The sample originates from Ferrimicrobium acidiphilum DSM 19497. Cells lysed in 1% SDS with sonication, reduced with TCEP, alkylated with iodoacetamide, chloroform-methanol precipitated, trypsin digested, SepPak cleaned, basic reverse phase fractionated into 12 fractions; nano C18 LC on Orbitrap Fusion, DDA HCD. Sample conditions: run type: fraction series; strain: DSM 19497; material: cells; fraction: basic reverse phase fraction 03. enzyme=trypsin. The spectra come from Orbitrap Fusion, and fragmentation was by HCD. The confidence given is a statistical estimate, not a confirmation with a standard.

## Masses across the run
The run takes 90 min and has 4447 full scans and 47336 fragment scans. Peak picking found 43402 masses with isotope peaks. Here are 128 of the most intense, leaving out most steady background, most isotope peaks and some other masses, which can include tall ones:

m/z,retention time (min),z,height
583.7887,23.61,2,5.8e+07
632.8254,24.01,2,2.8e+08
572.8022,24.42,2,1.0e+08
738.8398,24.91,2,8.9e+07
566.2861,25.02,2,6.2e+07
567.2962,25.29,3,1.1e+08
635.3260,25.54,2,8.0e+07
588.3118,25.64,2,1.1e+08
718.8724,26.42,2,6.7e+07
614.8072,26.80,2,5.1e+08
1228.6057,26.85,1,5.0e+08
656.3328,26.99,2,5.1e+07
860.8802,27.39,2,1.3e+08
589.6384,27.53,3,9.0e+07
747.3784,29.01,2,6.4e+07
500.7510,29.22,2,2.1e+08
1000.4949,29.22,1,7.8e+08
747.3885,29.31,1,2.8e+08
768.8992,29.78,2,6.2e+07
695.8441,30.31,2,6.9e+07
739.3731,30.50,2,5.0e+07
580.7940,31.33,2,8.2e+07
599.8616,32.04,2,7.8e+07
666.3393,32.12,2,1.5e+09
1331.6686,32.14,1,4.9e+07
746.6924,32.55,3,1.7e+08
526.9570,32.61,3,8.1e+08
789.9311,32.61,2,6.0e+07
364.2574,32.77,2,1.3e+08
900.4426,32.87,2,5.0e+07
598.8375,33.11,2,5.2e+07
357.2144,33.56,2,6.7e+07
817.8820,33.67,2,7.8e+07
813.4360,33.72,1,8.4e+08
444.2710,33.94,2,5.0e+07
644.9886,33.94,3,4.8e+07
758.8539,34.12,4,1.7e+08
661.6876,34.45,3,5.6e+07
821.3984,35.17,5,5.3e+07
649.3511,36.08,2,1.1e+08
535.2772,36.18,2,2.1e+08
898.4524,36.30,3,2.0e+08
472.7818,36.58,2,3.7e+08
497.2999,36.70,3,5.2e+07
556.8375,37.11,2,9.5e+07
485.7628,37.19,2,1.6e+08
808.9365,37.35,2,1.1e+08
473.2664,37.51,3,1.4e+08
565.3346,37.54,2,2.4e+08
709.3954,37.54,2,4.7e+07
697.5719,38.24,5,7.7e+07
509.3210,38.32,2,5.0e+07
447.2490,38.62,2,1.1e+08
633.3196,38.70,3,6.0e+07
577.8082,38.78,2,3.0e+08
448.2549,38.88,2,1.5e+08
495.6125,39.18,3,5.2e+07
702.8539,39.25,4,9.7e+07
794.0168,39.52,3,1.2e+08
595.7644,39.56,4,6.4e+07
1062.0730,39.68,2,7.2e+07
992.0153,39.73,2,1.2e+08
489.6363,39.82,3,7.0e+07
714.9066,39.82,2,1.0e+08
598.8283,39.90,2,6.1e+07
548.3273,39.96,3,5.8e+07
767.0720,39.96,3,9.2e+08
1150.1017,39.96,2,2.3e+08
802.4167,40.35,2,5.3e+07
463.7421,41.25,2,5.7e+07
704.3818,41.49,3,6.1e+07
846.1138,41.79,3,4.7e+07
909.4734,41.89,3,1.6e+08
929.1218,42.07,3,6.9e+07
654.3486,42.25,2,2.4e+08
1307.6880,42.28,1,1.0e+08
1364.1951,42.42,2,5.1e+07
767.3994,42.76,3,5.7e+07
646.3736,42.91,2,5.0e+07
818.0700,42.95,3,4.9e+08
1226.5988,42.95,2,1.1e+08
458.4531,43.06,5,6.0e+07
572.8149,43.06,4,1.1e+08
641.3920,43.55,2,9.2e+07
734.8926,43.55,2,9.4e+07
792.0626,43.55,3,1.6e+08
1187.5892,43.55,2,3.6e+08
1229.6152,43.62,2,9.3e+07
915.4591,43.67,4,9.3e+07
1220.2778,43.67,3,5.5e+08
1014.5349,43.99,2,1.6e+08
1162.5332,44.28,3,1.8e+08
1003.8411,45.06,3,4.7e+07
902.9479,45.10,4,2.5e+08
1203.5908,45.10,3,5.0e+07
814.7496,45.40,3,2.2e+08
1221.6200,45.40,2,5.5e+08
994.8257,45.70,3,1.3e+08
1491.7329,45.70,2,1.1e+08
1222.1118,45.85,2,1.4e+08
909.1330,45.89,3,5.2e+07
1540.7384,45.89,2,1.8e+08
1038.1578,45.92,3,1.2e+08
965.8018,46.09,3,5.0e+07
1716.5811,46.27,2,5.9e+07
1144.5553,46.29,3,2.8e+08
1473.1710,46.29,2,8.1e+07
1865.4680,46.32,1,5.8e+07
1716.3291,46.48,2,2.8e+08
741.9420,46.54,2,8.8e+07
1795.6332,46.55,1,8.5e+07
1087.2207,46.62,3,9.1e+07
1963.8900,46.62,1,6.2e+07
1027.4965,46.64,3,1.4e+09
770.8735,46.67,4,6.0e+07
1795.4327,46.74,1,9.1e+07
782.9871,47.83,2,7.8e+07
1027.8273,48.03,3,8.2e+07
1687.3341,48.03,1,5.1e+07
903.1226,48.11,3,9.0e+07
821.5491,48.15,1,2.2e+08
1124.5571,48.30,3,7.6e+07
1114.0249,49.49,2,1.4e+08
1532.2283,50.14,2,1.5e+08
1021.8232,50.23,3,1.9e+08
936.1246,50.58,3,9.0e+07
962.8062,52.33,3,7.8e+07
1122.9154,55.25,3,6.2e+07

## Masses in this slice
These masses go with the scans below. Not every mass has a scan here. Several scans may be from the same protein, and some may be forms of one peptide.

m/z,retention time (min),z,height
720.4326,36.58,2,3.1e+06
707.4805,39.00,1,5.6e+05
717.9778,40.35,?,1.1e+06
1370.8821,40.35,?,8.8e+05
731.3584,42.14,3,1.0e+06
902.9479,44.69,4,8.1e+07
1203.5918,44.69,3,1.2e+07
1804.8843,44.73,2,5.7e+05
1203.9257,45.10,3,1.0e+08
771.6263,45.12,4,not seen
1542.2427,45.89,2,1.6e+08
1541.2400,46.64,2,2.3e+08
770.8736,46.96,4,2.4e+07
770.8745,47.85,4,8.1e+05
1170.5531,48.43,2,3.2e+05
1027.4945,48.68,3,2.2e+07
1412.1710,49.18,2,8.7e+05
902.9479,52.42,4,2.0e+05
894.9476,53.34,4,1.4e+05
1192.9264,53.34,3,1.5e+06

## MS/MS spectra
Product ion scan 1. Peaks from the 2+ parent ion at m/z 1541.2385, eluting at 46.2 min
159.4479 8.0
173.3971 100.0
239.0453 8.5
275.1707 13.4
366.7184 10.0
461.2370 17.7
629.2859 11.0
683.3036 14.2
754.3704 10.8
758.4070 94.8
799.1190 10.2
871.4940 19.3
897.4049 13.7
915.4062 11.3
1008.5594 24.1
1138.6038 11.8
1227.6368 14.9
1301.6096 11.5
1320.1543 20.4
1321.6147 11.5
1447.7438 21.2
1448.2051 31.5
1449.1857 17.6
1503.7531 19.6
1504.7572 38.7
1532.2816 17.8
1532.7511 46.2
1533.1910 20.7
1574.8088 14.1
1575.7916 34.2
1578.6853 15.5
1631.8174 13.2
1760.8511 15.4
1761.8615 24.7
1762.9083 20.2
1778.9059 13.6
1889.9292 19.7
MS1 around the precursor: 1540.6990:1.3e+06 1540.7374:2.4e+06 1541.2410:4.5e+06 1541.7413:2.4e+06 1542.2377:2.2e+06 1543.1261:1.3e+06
Peaks accounted for: 275.1707: y3; 461.2370: y5; 758.4070: y8; 871.4940: y9; 1008.5594: y10; 1503.7531: y15; 1574.8088: y16; 1760.8511: y17; 1889.9292: y18; 629.2859: b7; 915.4062: b11; 1138.6038: y11-NH3; 683.3036: b8-NH3; 897.4049: b11-H2O; 1301.6096: b26-H2O++; 1504.7572: y15 iso1; 1761.8615: y17 iso1
Best candidate: AN(+0.98)GSIANASGALYEWAGGYAFHLPTVADAGK picked at isotope +1, 30% / ANGSIAN(+0.98)ASGALYEWAGGYAFHLPTVADAGK picked at isotope +1, 15% / none of these, 55%
From: Uncharacterized protein (FEAC_09450, A0A0D8FVC6), if the peptide is right

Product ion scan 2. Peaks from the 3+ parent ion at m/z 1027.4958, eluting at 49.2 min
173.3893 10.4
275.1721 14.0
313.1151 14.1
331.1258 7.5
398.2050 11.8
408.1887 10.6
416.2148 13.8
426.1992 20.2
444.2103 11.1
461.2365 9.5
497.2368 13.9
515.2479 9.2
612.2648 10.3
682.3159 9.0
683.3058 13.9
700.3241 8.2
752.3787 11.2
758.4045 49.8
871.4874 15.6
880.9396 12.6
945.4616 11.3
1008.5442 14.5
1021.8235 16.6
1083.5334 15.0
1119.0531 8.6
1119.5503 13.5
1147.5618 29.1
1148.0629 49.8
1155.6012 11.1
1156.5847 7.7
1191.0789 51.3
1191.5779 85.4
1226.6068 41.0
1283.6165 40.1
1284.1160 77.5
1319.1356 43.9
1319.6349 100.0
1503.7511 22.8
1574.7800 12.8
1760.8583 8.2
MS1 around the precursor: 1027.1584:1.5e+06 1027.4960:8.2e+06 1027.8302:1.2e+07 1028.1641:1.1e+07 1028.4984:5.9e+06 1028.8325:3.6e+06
Peaks accounted for: 275.1721: y3; 461.2365: y5; 758.4045: y8; 871.4874: y9; 1008.5442: y10; 1155.6012: y11; 1503.7511: y15; 752.3787: y15++; 1574.7800: y16; 1760.8583: y17; 880.9396: y17++; 945.4616: y18++; 1083.5334: y20++; 1119.0531: y21++; 1147.5618: y22++; 1191.0789: y23++; 1226.6068: y24++; 1283.6165: y25++; 1319.1356: y26++; 331.1258: b4; 444.2103: b5; 515.2479: b6; 700.3241: b8; 1191.5779: b13; 313.1151: b4-H2O; 426.1992: b5-H2O; 497.2368: b6-H2O; 612.2648: b7-NH3; 682.3159: b8-H2O; 683.3058: b8-NH3; 416.2148: a5; 1021.8235: precursor-NH3+++; 1119.5503: y21++ iso1; 1148.0629: y22++ iso1; 1284.1160: y25++ iso1; 1319.6349: y26++ iso1
Best candidate: AN(+0.98)GSIANASGALYEWAGGYAFHLPTVADAGK, 95%
From: Uncharacterized protein (FEAC_09450, A0A0D8FVC6)

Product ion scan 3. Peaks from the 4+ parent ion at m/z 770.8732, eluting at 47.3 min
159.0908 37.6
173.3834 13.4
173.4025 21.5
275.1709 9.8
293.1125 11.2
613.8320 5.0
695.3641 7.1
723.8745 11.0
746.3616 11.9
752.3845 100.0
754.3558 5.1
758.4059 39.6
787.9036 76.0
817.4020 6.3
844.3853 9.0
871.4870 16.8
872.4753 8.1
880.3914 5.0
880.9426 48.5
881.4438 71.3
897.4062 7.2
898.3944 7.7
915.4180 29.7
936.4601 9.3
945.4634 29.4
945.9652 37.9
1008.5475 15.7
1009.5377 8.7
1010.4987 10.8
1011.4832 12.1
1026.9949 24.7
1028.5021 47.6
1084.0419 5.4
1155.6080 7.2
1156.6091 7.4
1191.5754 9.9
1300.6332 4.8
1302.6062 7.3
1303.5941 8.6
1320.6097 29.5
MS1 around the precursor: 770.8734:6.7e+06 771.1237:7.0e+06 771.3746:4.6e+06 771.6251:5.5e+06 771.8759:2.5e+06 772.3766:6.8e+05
Same neutral mass as scan 2, in a different charge state, but 2 min earlier. Shared peaks include that scan's y3, y8, y9, y10, y11, y15++, y17++ and y18++.
Peaks accounted for: 275.1709: y3; 758.4059: y8; 871.4870: y9; 1008.5475: y10; 1155.6080: y11; 613.8320: y12++; 695.3641: y13++; 723.8745: y14++; 752.3845: y15++; 787.9036: y16++; 880.9426: y17++; 945.4634: y18++; 1026.9949: y19++; 844.3853: b10; 915.4180: b11; 1028.5021: b12; 1191.5754: b13; 1320.6097: b14; 936.4601: y18-H2O++; 897.4062: b11-H2O; 898.3944: b11-NH3; 1010.4987: b12-H2O; 1011.4832: b12-NH3; 1302.6062: b14-H2O; 293.1125: internal YE; 159.0908: Imm-W; 881.4438: y17++ iso1; 945.9652: y18++ iso1; 1156.6091: y11 iso1
Best candidate: AN(+0.98)GSIANASGALYEWAGGYAFHLPTVADAGK, 80% / ANGSIAN(+0.98)ASGALYEWAGGYAFHLPTVADAGK, 10%
From: Uncharacterized protein (FEAC_09450, A0A0D8FVC6)

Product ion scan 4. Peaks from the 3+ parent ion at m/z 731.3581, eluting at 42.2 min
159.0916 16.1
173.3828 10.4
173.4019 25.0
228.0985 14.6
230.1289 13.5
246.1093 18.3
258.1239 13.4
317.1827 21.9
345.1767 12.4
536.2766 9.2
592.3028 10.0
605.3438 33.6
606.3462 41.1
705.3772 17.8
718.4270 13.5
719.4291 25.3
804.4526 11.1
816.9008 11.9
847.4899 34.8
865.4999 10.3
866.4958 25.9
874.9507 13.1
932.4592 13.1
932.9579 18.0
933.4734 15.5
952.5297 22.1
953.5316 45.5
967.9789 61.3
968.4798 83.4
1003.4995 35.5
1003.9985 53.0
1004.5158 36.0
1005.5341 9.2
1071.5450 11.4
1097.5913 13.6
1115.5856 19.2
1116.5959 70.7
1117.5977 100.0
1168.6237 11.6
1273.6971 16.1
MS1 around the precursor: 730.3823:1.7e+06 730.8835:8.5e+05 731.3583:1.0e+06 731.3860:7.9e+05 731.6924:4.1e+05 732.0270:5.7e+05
Peaks accounted for: 847.4899: y7; 1097.5913: y9; 1168.6237: y10; 874.9507: y15++; 932.4592: y16++; 967.9789: y17++; 1003.4995: y18++; 258.1239: b2; 816.9008: y14-NH3++; 230.1289: a2; 159.0916: Imm-W; 932.9579: y16++ iso1; 968.4798: y17++ iso1; 1003.9985: y18++ iso1
Best candidate: WAADVQESHASYPALMLFR, 90%
From: Uncharacterized protein (FEAC_28350, A0A0D8FQ51)

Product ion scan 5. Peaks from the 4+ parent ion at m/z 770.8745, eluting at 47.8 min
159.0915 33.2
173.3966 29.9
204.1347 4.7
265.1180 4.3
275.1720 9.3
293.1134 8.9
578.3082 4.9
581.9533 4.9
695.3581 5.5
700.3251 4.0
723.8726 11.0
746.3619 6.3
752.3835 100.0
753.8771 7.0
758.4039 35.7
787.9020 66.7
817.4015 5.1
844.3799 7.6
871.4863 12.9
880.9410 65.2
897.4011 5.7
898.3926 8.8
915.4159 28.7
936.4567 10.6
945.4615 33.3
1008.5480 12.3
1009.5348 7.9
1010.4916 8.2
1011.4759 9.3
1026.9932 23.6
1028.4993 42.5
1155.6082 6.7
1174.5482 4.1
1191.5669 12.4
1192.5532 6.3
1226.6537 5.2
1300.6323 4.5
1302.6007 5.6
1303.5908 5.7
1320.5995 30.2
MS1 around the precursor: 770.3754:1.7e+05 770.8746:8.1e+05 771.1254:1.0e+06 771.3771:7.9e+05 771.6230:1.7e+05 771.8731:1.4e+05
Same neutral mass as scan 2, at another charge. The peaks in common include scan 2's y3, y8, y9, y10, y11, y15++, y17++ and y18++.
Peaks accounted for: 204.1347: y2; 275.1720: y3; 758.4039: y8; 871.4863: y9; 1008.5480: y10; 1155.6082: y11; 578.3082: y11++; 1226.6537: y12; 695.3581: y13++; 723.8726: y14++; 752.3835: y15++; 787.9020: y16++; 880.9410: y17++; 945.4615: y18++; 1026.9932: y19++; 700.3251: b8; 844.3799: b10; 915.4159: b11; 1028.4993: b12; 1191.5669: b13; 1320.5995: b14; 936.4567: y18-H2O++; 897.4011: b11-H2O; 898.3926: b11-NH3; 1010.4916: b12-H2O; 1011.4759: b12-NH3; 1302.6007: b14-H2O; 1303.5908: b14-NH3; 265.1180: internal YE-CO; 293.1134: internal YE; 159.0915: Imm-W
Best candidate: AN(+0.98)GSIANASGALYEWAGGYAFHLPTVADAGK, 85% / ANGSIAN(+0.98)ASGALYEWAGGYAFHLPTVADAGK, 10%
From: Uncharacterized protein (FEAC_09450, A0A0D8FVC6)

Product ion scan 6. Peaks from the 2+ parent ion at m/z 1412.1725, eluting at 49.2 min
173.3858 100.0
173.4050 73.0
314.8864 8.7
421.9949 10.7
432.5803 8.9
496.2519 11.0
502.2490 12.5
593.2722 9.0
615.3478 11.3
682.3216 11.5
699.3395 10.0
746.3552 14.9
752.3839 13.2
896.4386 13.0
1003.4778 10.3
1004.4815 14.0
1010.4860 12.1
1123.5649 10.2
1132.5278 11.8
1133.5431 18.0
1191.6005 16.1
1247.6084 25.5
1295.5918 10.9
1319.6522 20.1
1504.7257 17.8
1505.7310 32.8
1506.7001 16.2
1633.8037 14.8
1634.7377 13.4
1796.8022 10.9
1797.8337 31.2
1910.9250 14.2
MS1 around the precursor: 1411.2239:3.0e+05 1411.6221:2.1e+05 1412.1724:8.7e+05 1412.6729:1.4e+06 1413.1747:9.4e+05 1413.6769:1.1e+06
Peaks accounted for: 502.2490: y5; 752.3839: y7; 1133.5431: y10; 1247.6084: y12; 1504.7257: y14; 1796.8022: y16; 1319.6522: y26++; 699.3395: b8; 1505.7310: b15; 496.2519: b6-H2O; 682.3216: b8-NH3; 896.4386: b11-H2O; 1010.4860: b12-NH3
Best candidate: ANGSIANASGALYEWAGGYAFHLPTVAD, 90%
From: Uncharacterized protein (FEAC_09450, A0A0D8FVC6)

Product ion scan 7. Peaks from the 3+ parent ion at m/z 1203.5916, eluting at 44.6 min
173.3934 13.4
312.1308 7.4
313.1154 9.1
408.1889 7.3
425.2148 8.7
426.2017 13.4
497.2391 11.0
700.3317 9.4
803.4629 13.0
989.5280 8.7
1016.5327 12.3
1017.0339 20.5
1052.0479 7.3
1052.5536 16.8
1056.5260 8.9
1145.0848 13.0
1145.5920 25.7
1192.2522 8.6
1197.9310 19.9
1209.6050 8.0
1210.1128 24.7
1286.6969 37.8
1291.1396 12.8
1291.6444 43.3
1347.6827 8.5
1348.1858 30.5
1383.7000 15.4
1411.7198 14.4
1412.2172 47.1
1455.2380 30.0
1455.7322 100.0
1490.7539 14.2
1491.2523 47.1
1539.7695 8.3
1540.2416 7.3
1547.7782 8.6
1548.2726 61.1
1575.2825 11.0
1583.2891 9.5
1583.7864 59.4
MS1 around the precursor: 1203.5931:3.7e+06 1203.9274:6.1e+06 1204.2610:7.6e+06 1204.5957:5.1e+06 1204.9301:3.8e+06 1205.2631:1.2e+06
Peaks accounted for: 803.4629: y8; 989.5280: y10; 1286.6969: y13; 1016.5327: y20++; 1052.0479: y21++; 1145.0848: y22++; 1209.6050: y23++; 1291.1396: y24++; 1347.6827: y25++; 1411.7198: y27++; 1455.2380: y28++; 1490.7539: y29++; 1547.7782: y30++; 1583.2891: y31++; 700.3317: b8; 313.1154: b4-H2O; 426.2017: b5-H2O; 497.2391: b6-H2O; 1197.9310: precursor-NH3+++; 1017.0339: y20++ iso1; 1052.5536: y21++ iso1; 1145.5920: y22++ iso1; 1412.2172: y27++ iso1; 1455.7322: y28++ iso1; 1491.2523: y29++ iso1
Best candidate: AN(+0.98)GSIANASGALYEWAGGYAFHLPTVADAGKIEASK, 50% / ANGSIAN(+0.98)ASGALYEWAGGYAFHLPTVADAGKIEASK, 35% / none of these, 15%
From: Uncharacterized protein (FEAC_09450, A0A0D8FVC6)

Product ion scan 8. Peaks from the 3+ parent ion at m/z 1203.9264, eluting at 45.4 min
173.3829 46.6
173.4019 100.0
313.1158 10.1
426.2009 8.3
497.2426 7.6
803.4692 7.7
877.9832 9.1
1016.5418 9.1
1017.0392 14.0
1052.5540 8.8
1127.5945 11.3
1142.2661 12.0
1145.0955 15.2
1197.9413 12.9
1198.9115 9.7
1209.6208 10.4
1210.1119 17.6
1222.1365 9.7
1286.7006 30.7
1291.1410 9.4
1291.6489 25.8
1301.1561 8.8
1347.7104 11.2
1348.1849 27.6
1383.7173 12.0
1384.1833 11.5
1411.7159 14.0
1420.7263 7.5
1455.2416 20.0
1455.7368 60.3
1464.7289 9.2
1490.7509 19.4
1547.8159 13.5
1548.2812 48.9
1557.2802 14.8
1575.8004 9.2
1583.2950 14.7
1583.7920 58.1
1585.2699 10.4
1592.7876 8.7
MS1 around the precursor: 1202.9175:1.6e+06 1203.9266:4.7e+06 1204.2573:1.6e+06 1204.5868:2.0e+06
Peaks accounted for: 803.4692: y8; 1286.7006: y13; 877.9832: y17++; 1016.5418: y20++; 1145.0955: y22++; 1209.6208: y23++; 1291.1410: y24++; 1347.7104: y25++; 1411.7159: y27++; 1455.2416: y28++; 1490.7509: y29++; 1583.2950: y31++; 313.1158: b4-H2O; 426.2009: b5-H2O; 497.2426: b6-H2O; 1197.9413: precursor-NH3+++; 1017.0392: y20++ iso1; 1210.1119: y23++ iso1; 1291.6489: y24++ iso1; 1455.7368: y28++ iso1; 1583.7920: y31++ iso1
Best candidate: AN(+0.98)GSIANASGALYEWAGGYAFHLPTVADAGKIEASK picked at isotope +1, 70% / AN(+0.98)GSIAN(+0.98)ASGALYEWAGGYAFHLPTVADAGKIEASK, 15% / none of these, 15%
From: Uncharacterized protein (FEAC_09450, A0A0D8FVC6)

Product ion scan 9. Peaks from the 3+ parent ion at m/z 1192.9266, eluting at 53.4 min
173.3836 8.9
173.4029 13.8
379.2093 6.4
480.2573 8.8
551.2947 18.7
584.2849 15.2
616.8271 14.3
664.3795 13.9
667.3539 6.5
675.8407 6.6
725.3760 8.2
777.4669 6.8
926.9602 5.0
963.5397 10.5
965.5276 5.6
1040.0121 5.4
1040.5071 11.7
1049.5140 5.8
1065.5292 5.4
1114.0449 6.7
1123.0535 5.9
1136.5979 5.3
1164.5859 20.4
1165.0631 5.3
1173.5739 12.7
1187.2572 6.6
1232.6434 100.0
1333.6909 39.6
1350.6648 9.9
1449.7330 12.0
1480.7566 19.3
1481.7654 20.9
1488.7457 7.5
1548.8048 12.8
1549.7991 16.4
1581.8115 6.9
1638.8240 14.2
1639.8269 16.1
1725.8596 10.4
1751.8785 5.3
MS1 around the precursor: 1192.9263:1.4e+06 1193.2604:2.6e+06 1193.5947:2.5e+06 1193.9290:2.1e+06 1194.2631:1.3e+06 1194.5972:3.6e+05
Peaks accounted for: 379.2093: y3; 480.2573: y4; 551.2947: y5; 664.3795: y6; 777.4669: y7; 963.5397: y8; 1232.6434: y11; 616.8271: y11++; 1333.6909: y12; 667.3539: y12++; 1480.7566: y13; 1581.8115: y14; 1638.8240: y15; 1725.8596: y16; 1114.0449: y21++; 584.2849: b5; 1065.5292: b10; 1164.5859: b11; 1350.6648: b13; 675.8407: b13++; 1449.7330: b14; 725.3760: b14++; 1548.8048: b15; 1488.7457: y29-NH3++; 1040.0121: b21-H2O++; 1187.2572: precursor-NH3+++; 1040.5071: b21-H2O++ iso1; 1481.7654: y13 iso1; 1549.7991: b15 iso1; 1639.8269: y15 iso1
Best candidate: SYPHVPGVDLVGEVVSDTSGTFTPGDWIIATGFR, 99%
From: Acrylyl-CoA reductase AcuI (acuI, A0A0D8FSF4)

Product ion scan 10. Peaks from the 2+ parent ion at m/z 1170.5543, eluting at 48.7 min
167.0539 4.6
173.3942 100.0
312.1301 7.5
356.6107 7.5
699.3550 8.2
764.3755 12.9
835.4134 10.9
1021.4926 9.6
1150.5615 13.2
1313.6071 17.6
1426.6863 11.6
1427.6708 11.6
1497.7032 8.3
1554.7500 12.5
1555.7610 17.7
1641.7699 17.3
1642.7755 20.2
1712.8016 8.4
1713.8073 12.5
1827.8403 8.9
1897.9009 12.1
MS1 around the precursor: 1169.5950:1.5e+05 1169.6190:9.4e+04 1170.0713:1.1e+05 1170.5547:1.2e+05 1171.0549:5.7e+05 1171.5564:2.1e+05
Relative to scan 6, this peptide measures about 483.24 Da lighter. Shared peaks include scan 6's b8. Moved by the same mass: that scan's y12 to 764.3755 (y7 here), y14 to 1021.4926 (y9 here).
Peaks accounted for: 764.3755: y7; 835.4134: y8; 1021.4926: y9; 1313.6071: y11; 1426.6863: y12; 1497.7032: y13; 1554.7500: y14; 1641.7699: y15; 1712.8016: y16; 1897.9009: y18; 699.3550: b8; 312.1301: b4-H2O; 1555.7610: y14 iso1; 1642.7755: y15 iso1; 1713.8073: y16 iso1
Best candidate: ANGSIANASGALYEWAGGYAFHL, 90%
From: Uncharacterized protein (FEAC_09450, A0A0D8FVC6)

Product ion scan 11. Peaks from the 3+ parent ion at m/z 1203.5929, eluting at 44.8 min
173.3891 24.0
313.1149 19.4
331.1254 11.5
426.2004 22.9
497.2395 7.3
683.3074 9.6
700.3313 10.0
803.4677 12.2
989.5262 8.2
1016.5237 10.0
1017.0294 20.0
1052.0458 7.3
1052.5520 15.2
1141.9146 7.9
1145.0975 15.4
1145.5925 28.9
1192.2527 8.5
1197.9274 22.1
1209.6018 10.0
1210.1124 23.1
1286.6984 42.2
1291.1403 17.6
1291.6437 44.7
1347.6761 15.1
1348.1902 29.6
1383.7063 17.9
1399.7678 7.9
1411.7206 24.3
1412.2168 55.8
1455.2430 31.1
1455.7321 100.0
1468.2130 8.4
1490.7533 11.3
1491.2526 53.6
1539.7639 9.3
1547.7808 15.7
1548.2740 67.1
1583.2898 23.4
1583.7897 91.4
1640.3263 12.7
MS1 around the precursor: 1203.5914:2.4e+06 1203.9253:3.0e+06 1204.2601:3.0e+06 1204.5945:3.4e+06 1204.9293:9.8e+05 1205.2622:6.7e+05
Relative to scan 5, the neutral mass is about 528.29 Da heavier. Recurring here: that scan's b8. Shifted by that mass, divided by the ion's charge: that scan's y3 to 803.4677 (y8 here), y8 to 1286.6984 (y13 here), y9 to 1399.7678 (y14 here), y15++ to 1016.5237 (y20++ here), y16++ to 1052.0458 (y21++ here).
Peaks accounted for: 803.4677: y8; 989.5262: y10; 1286.6984: y13; 1399.7678: y14; 1016.5237: y20++; 1052.0458: y21++; 1145.0975: y22++; 1209.6018: y23++; 1291.1403: y24++; 1347.6761: y25++; 1411.7206: y27++; 1455.2430: y28++; 1490.7533: y29++; 1547.7808: y30++; 1583.2898: y31++; 331.1254: b4; 700.3313: b8; 313.1149: b4-H2O; 426.2004: b5-H2O; 497.2395: b6-H2O; 683.3074: b8-NH3; 1197.9274: precursor-NH3+++; 1017.0294: y20++ iso1; 1052.5520: y21++ iso1; 1145.5925: y22++ iso1; 1210.1124: y23++ iso1; 1291.6437: y24++ iso1; 1412.2168: y27++ iso1
Best candidate: AN(+0.98)GSIANASGALYEWAGGYAFHLPTVADAGKIEASK, 85% / none of these, 15%
From: Uncharacterized protein (FEAC_09450, A0A0D8FVC6)

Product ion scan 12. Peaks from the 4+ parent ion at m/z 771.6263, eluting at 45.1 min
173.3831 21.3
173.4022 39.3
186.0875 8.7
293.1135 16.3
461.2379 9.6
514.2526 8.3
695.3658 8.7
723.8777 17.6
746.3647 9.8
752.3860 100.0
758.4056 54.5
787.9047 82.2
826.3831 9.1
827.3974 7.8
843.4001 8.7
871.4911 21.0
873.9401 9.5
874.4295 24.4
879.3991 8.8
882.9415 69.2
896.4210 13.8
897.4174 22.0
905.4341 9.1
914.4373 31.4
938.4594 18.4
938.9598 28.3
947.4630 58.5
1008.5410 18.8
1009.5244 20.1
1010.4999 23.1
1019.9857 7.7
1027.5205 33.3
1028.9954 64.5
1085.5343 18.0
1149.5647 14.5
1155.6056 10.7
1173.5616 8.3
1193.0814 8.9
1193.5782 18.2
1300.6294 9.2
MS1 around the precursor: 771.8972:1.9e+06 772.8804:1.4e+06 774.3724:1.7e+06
Relative to scan 5, this peptide measures about 3.01 Da heavier. Shared peaks include scan 5's y8, y9, y10, y11, y13++, y14++, y15++ and y16++.
Peaks accounted for: 461.2379: y5; 758.4056: y8; 871.4911: y9; 1008.5410: y10; 1155.6056: y11; 695.3658: y13++; 723.8777: y14++; 752.3860: y15++; 787.9047: y16++; 882.9415: y17++; 947.4630: y18++; 1028.9954: y19++; 1085.5343: y20++; 1149.5647: y22++; 1193.0814: y23++; 186.0875: b2; 843.4001: b10; 914.4373: b11; 1027.5205: b12; 873.9401: y17-H2O++; 874.4295: y17-NH3++; 938.4594: y18-H2O++; 938.9598: y18-NH3++; 1019.9857: y19-H2O++; 896.4210: b11-H2O; 897.4174: b11-NH3; 1010.4999: b12-NH3; 1173.5616: b13-NH3; 293.1135: internal YE; 1193.5782: y23++ iso1
Best candidate: ANGSIANASGALYEW(+3.99)AGGYAFHLPTVADAGK, 90%
From: Uncharacterized protein (FEAC_09450, A0A0D8FVC6)

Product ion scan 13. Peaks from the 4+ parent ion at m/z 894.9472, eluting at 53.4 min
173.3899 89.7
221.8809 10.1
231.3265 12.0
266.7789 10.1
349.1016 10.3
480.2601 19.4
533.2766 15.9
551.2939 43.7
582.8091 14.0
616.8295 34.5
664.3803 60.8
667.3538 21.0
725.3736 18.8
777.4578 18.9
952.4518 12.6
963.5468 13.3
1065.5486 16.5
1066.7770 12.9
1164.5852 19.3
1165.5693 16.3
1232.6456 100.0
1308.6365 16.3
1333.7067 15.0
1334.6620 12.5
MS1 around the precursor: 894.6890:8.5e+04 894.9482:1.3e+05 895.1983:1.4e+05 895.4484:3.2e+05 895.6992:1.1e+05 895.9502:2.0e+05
Same neutral mass as scan 9, at another charge and at about the same time. Shared peaks include that scan's y5, y6, y7, y8, y11, y11++, y12 and y12++.
Peaks accounted for: 480.2601: y4; 551.2939: y5; 664.3803: y6; 777.4578: y7; 963.5468: y8; 1232.6456: y11; 616.8295: y11++; 1333.7067: y12; 667.3538: y12++; 952.4518: b9; 1065.5486: b10; 533.2766: b10++; 1164.5852: b11; 582.8091: b11++; 725.3736: b14++
Best candidate: SYPHVPGVDLVGEVVSDTSGTFTPGDWIIATGFR, 90%
From: Acrylyl-CoA reductase AcuI (acuI, A0A0D8FSF4)

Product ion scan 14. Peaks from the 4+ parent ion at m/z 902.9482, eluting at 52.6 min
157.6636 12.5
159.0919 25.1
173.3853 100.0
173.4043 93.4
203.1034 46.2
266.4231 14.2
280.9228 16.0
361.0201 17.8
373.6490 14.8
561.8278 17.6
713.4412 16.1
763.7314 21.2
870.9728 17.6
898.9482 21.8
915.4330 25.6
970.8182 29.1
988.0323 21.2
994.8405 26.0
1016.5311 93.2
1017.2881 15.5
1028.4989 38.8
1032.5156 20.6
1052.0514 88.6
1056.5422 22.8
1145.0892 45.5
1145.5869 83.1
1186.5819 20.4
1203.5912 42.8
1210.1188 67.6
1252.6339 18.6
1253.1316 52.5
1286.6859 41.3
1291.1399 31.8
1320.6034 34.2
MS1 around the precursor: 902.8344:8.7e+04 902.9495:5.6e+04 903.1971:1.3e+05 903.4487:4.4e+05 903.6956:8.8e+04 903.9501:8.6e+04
Peaks accounted for: 1286.6859: y13; 988.0323: y19++; 1016.5311: y20++; 1052.0514: y21++; 1145.0892: y22++; 763.7314: y22+++; 1291.1399: y24++; 915.4330: b11; 1028.4989: b12; 1320.6034: b14; 1203.5912: precursor+++; 159.0919: Imm-W; 1145.5869: y22++ iso1
Best candidate: AN(+0.98)GSIANASGALYEWAGGYAFHLPTVADAGKIEASK, 50% / ANGSIAN(+0.98)ASGALYEWAGGYAFHLPTVADAGKIEASK, 5% / none of these, 45%
From: Uncharacterized protein (FEAC_09450, A0A0D8FVC6), if the peptide is right

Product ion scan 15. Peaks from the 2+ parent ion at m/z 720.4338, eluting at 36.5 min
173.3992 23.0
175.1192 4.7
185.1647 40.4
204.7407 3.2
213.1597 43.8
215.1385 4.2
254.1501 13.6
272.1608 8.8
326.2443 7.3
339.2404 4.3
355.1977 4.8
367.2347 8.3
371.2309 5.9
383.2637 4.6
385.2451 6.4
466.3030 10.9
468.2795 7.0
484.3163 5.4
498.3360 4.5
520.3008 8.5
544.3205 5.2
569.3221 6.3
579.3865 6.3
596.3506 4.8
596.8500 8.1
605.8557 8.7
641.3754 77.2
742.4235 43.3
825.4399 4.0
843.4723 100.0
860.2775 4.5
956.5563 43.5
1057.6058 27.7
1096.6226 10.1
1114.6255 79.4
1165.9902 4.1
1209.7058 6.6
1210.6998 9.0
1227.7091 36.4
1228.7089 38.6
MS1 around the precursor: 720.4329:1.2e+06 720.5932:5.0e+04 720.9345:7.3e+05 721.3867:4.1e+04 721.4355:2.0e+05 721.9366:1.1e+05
Peaks accounted for: 175.1192: y1; 544.3205: y5; 641.3754: y6; 742.4235: y7; 843.4723: y8; 956.5563: y9; 1057.6058: y10; 1114.6255: y11; 1227.7091: y12; 213.1597: b2; 326.2443: b3; 383.2637: b4; 484.3163: b5; 520.3008: y10-H2O++; 1096.6226: y11-H2O; 1209.7058: y12-H2O; 466.3030: b5-H2O; 579.3865: b6-H2O; 185.1647: a2; 215.1385: internal TL; 254.1501: internal IGT-H2O; 272.1608: internal IGT; 371.2309: internal VIGT; 385.2451: internal IGTL; 1210.6998: y12-H2O iso1; 1228.7089: y12 iso1
Best candidate: LVIGTLTTPGQLAR, 99%
From: Uncharacterized protein (FEAC_28350, A0A0D8FQ51)

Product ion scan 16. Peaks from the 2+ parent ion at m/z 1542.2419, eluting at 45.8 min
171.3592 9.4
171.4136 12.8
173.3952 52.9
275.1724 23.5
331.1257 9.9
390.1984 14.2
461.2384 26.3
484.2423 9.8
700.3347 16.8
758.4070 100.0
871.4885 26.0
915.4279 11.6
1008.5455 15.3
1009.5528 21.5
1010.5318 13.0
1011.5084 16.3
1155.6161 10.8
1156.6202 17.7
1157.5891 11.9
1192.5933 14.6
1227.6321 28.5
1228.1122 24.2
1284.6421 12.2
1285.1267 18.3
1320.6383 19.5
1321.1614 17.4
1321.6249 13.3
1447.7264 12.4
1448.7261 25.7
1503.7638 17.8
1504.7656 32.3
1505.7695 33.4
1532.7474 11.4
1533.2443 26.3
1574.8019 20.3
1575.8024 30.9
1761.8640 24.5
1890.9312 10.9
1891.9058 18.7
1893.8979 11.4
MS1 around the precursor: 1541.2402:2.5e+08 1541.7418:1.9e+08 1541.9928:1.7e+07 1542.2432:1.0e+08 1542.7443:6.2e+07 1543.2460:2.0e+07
Peaks accounted for: 275.1724: y3; 390.1984: y4; 461.2384: y5; 758.4070: y8; 871.4885: y9; 1008.5455: y10; 1155.6161: y11; 1503.7638: y15; 1574.8019: y16; 1893.8979: y18; 1321.1614: y26++; 1533.2443: precursor-H2O++; 484.2423: internal PTVAD; 1504.7656: y15 iso1; 1505.7695: y15 iso2; 1575.8024: y16 iso1
Best candidate: ANGSIANASGALYEW(+3.99)AGGYAFHLPTVADAGK, 35% / none of these, 65%
From: Uncharacterized protein (FEAC_09450, A0A0D8FVC6), if the peptide is right

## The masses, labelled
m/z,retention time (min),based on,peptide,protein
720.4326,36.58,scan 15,LVIGTLTTPGQLAR,Uncharacterized protein (A0A0D8FQ51)
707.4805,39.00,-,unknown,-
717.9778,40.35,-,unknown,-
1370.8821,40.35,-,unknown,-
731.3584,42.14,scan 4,WAADVQESHASYPALMLFR,Uncharacterized protein (A0A0D8FQ51)
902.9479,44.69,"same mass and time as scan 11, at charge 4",AN(+0.98)GSIANASGALYEWAGGYAFHLPTVADAGKIEASK,Uncharacterized protein (A0A0D8FVC6)
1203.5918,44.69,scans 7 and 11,AN(+0.98)GSIANASGALYEWAGGYAFHLPTVADAGKIEASK,Uncharacterized protein (A0A0D8FVC6)
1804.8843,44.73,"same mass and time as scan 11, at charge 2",AN(+0.98)GSIANASGALYEWAGGYAFHLPTVADAGKIEASK,Uncharacterized protein (A0A0D8FVC6)
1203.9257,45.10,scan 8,AN(+0.98)GSIANASGALYEWAGGYAFHLPTVADAGKIEASK picked at isotope +1 (uncertain),Uncharacterized protein (A0A0D8FVC6)
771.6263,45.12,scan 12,ANGSIANASGALYEW(+3.99)AGGYAFHLPTVADAGK,Uncharacterized protein (A0A0D8FVC6)
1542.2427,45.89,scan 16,ANGSIANASGALYEW(+3.99)AGGYAFHLPTVADAGK (only a guess),"Uncharacterized protein (A0A0D8FVC6), if the peptide is right"
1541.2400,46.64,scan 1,AN(+0.98)GSIANASGALYEWAGGYAFHLPTVADAGK picked at isotope +1 (only a guess),"Uncharacterized protein (A0A0D8FVC6), if the peptide is right"
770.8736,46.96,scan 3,AN(+0.98)GSIANASGALYEWAGGYAFHLPTVADAGK (site uncertain),Uncharacterized protein (A0A0D8FVC6)
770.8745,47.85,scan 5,AN(+0.98)GSIANASGALYEWAGGYAFHLPTVADAGK (site uncertain),Uncharacterized protein (A0A0D8FVC6)
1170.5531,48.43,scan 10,ANGSIANASGALYEWAGGYAFHL,Uncharacterized protein (A0A0D8FVC6)
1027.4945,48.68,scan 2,AN(+0.98)GSIANASGALYEWAGGYAFHLPTVADAGK,Uncharacterized protein (A0A0D8FVC6)
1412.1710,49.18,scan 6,ANGSIANASGALYEWAGGYAFHLPTVAD,Uncharacterized protein (A0A0D8FVC6)
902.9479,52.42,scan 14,AN(+0.98)GSIANASGALYEWAGGYAFHLPTVADAGKIEASK (only a guess),"Uncharacterized protein (A0A0D8FVC6), if the peptide is right"
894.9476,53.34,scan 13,SYPHVPGVDLVGEVVSDTSGTFTPGDWIIATGFR,acuI
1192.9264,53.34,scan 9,SYPHVPGVDLVGEVVSDTSGTFTPGDWIIATGFR,acuI

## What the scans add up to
- Scans 2, 3, 5, 6, 7, 8, 10, 11 and 12: 4 peptides of Uncharacterized protein (FEAC_09450, A0A0D8FVC6). These scans cover residues 639-674 of its 888 residues. Scans 1, 14 and 16 may belong here too.
- Scans 4 and 15: 2 peptides of Uncharacterized protein (FEAC_28350, A0A0D8FQ51). These scans cover residues 73-86 and 232-250 of its 410 residues.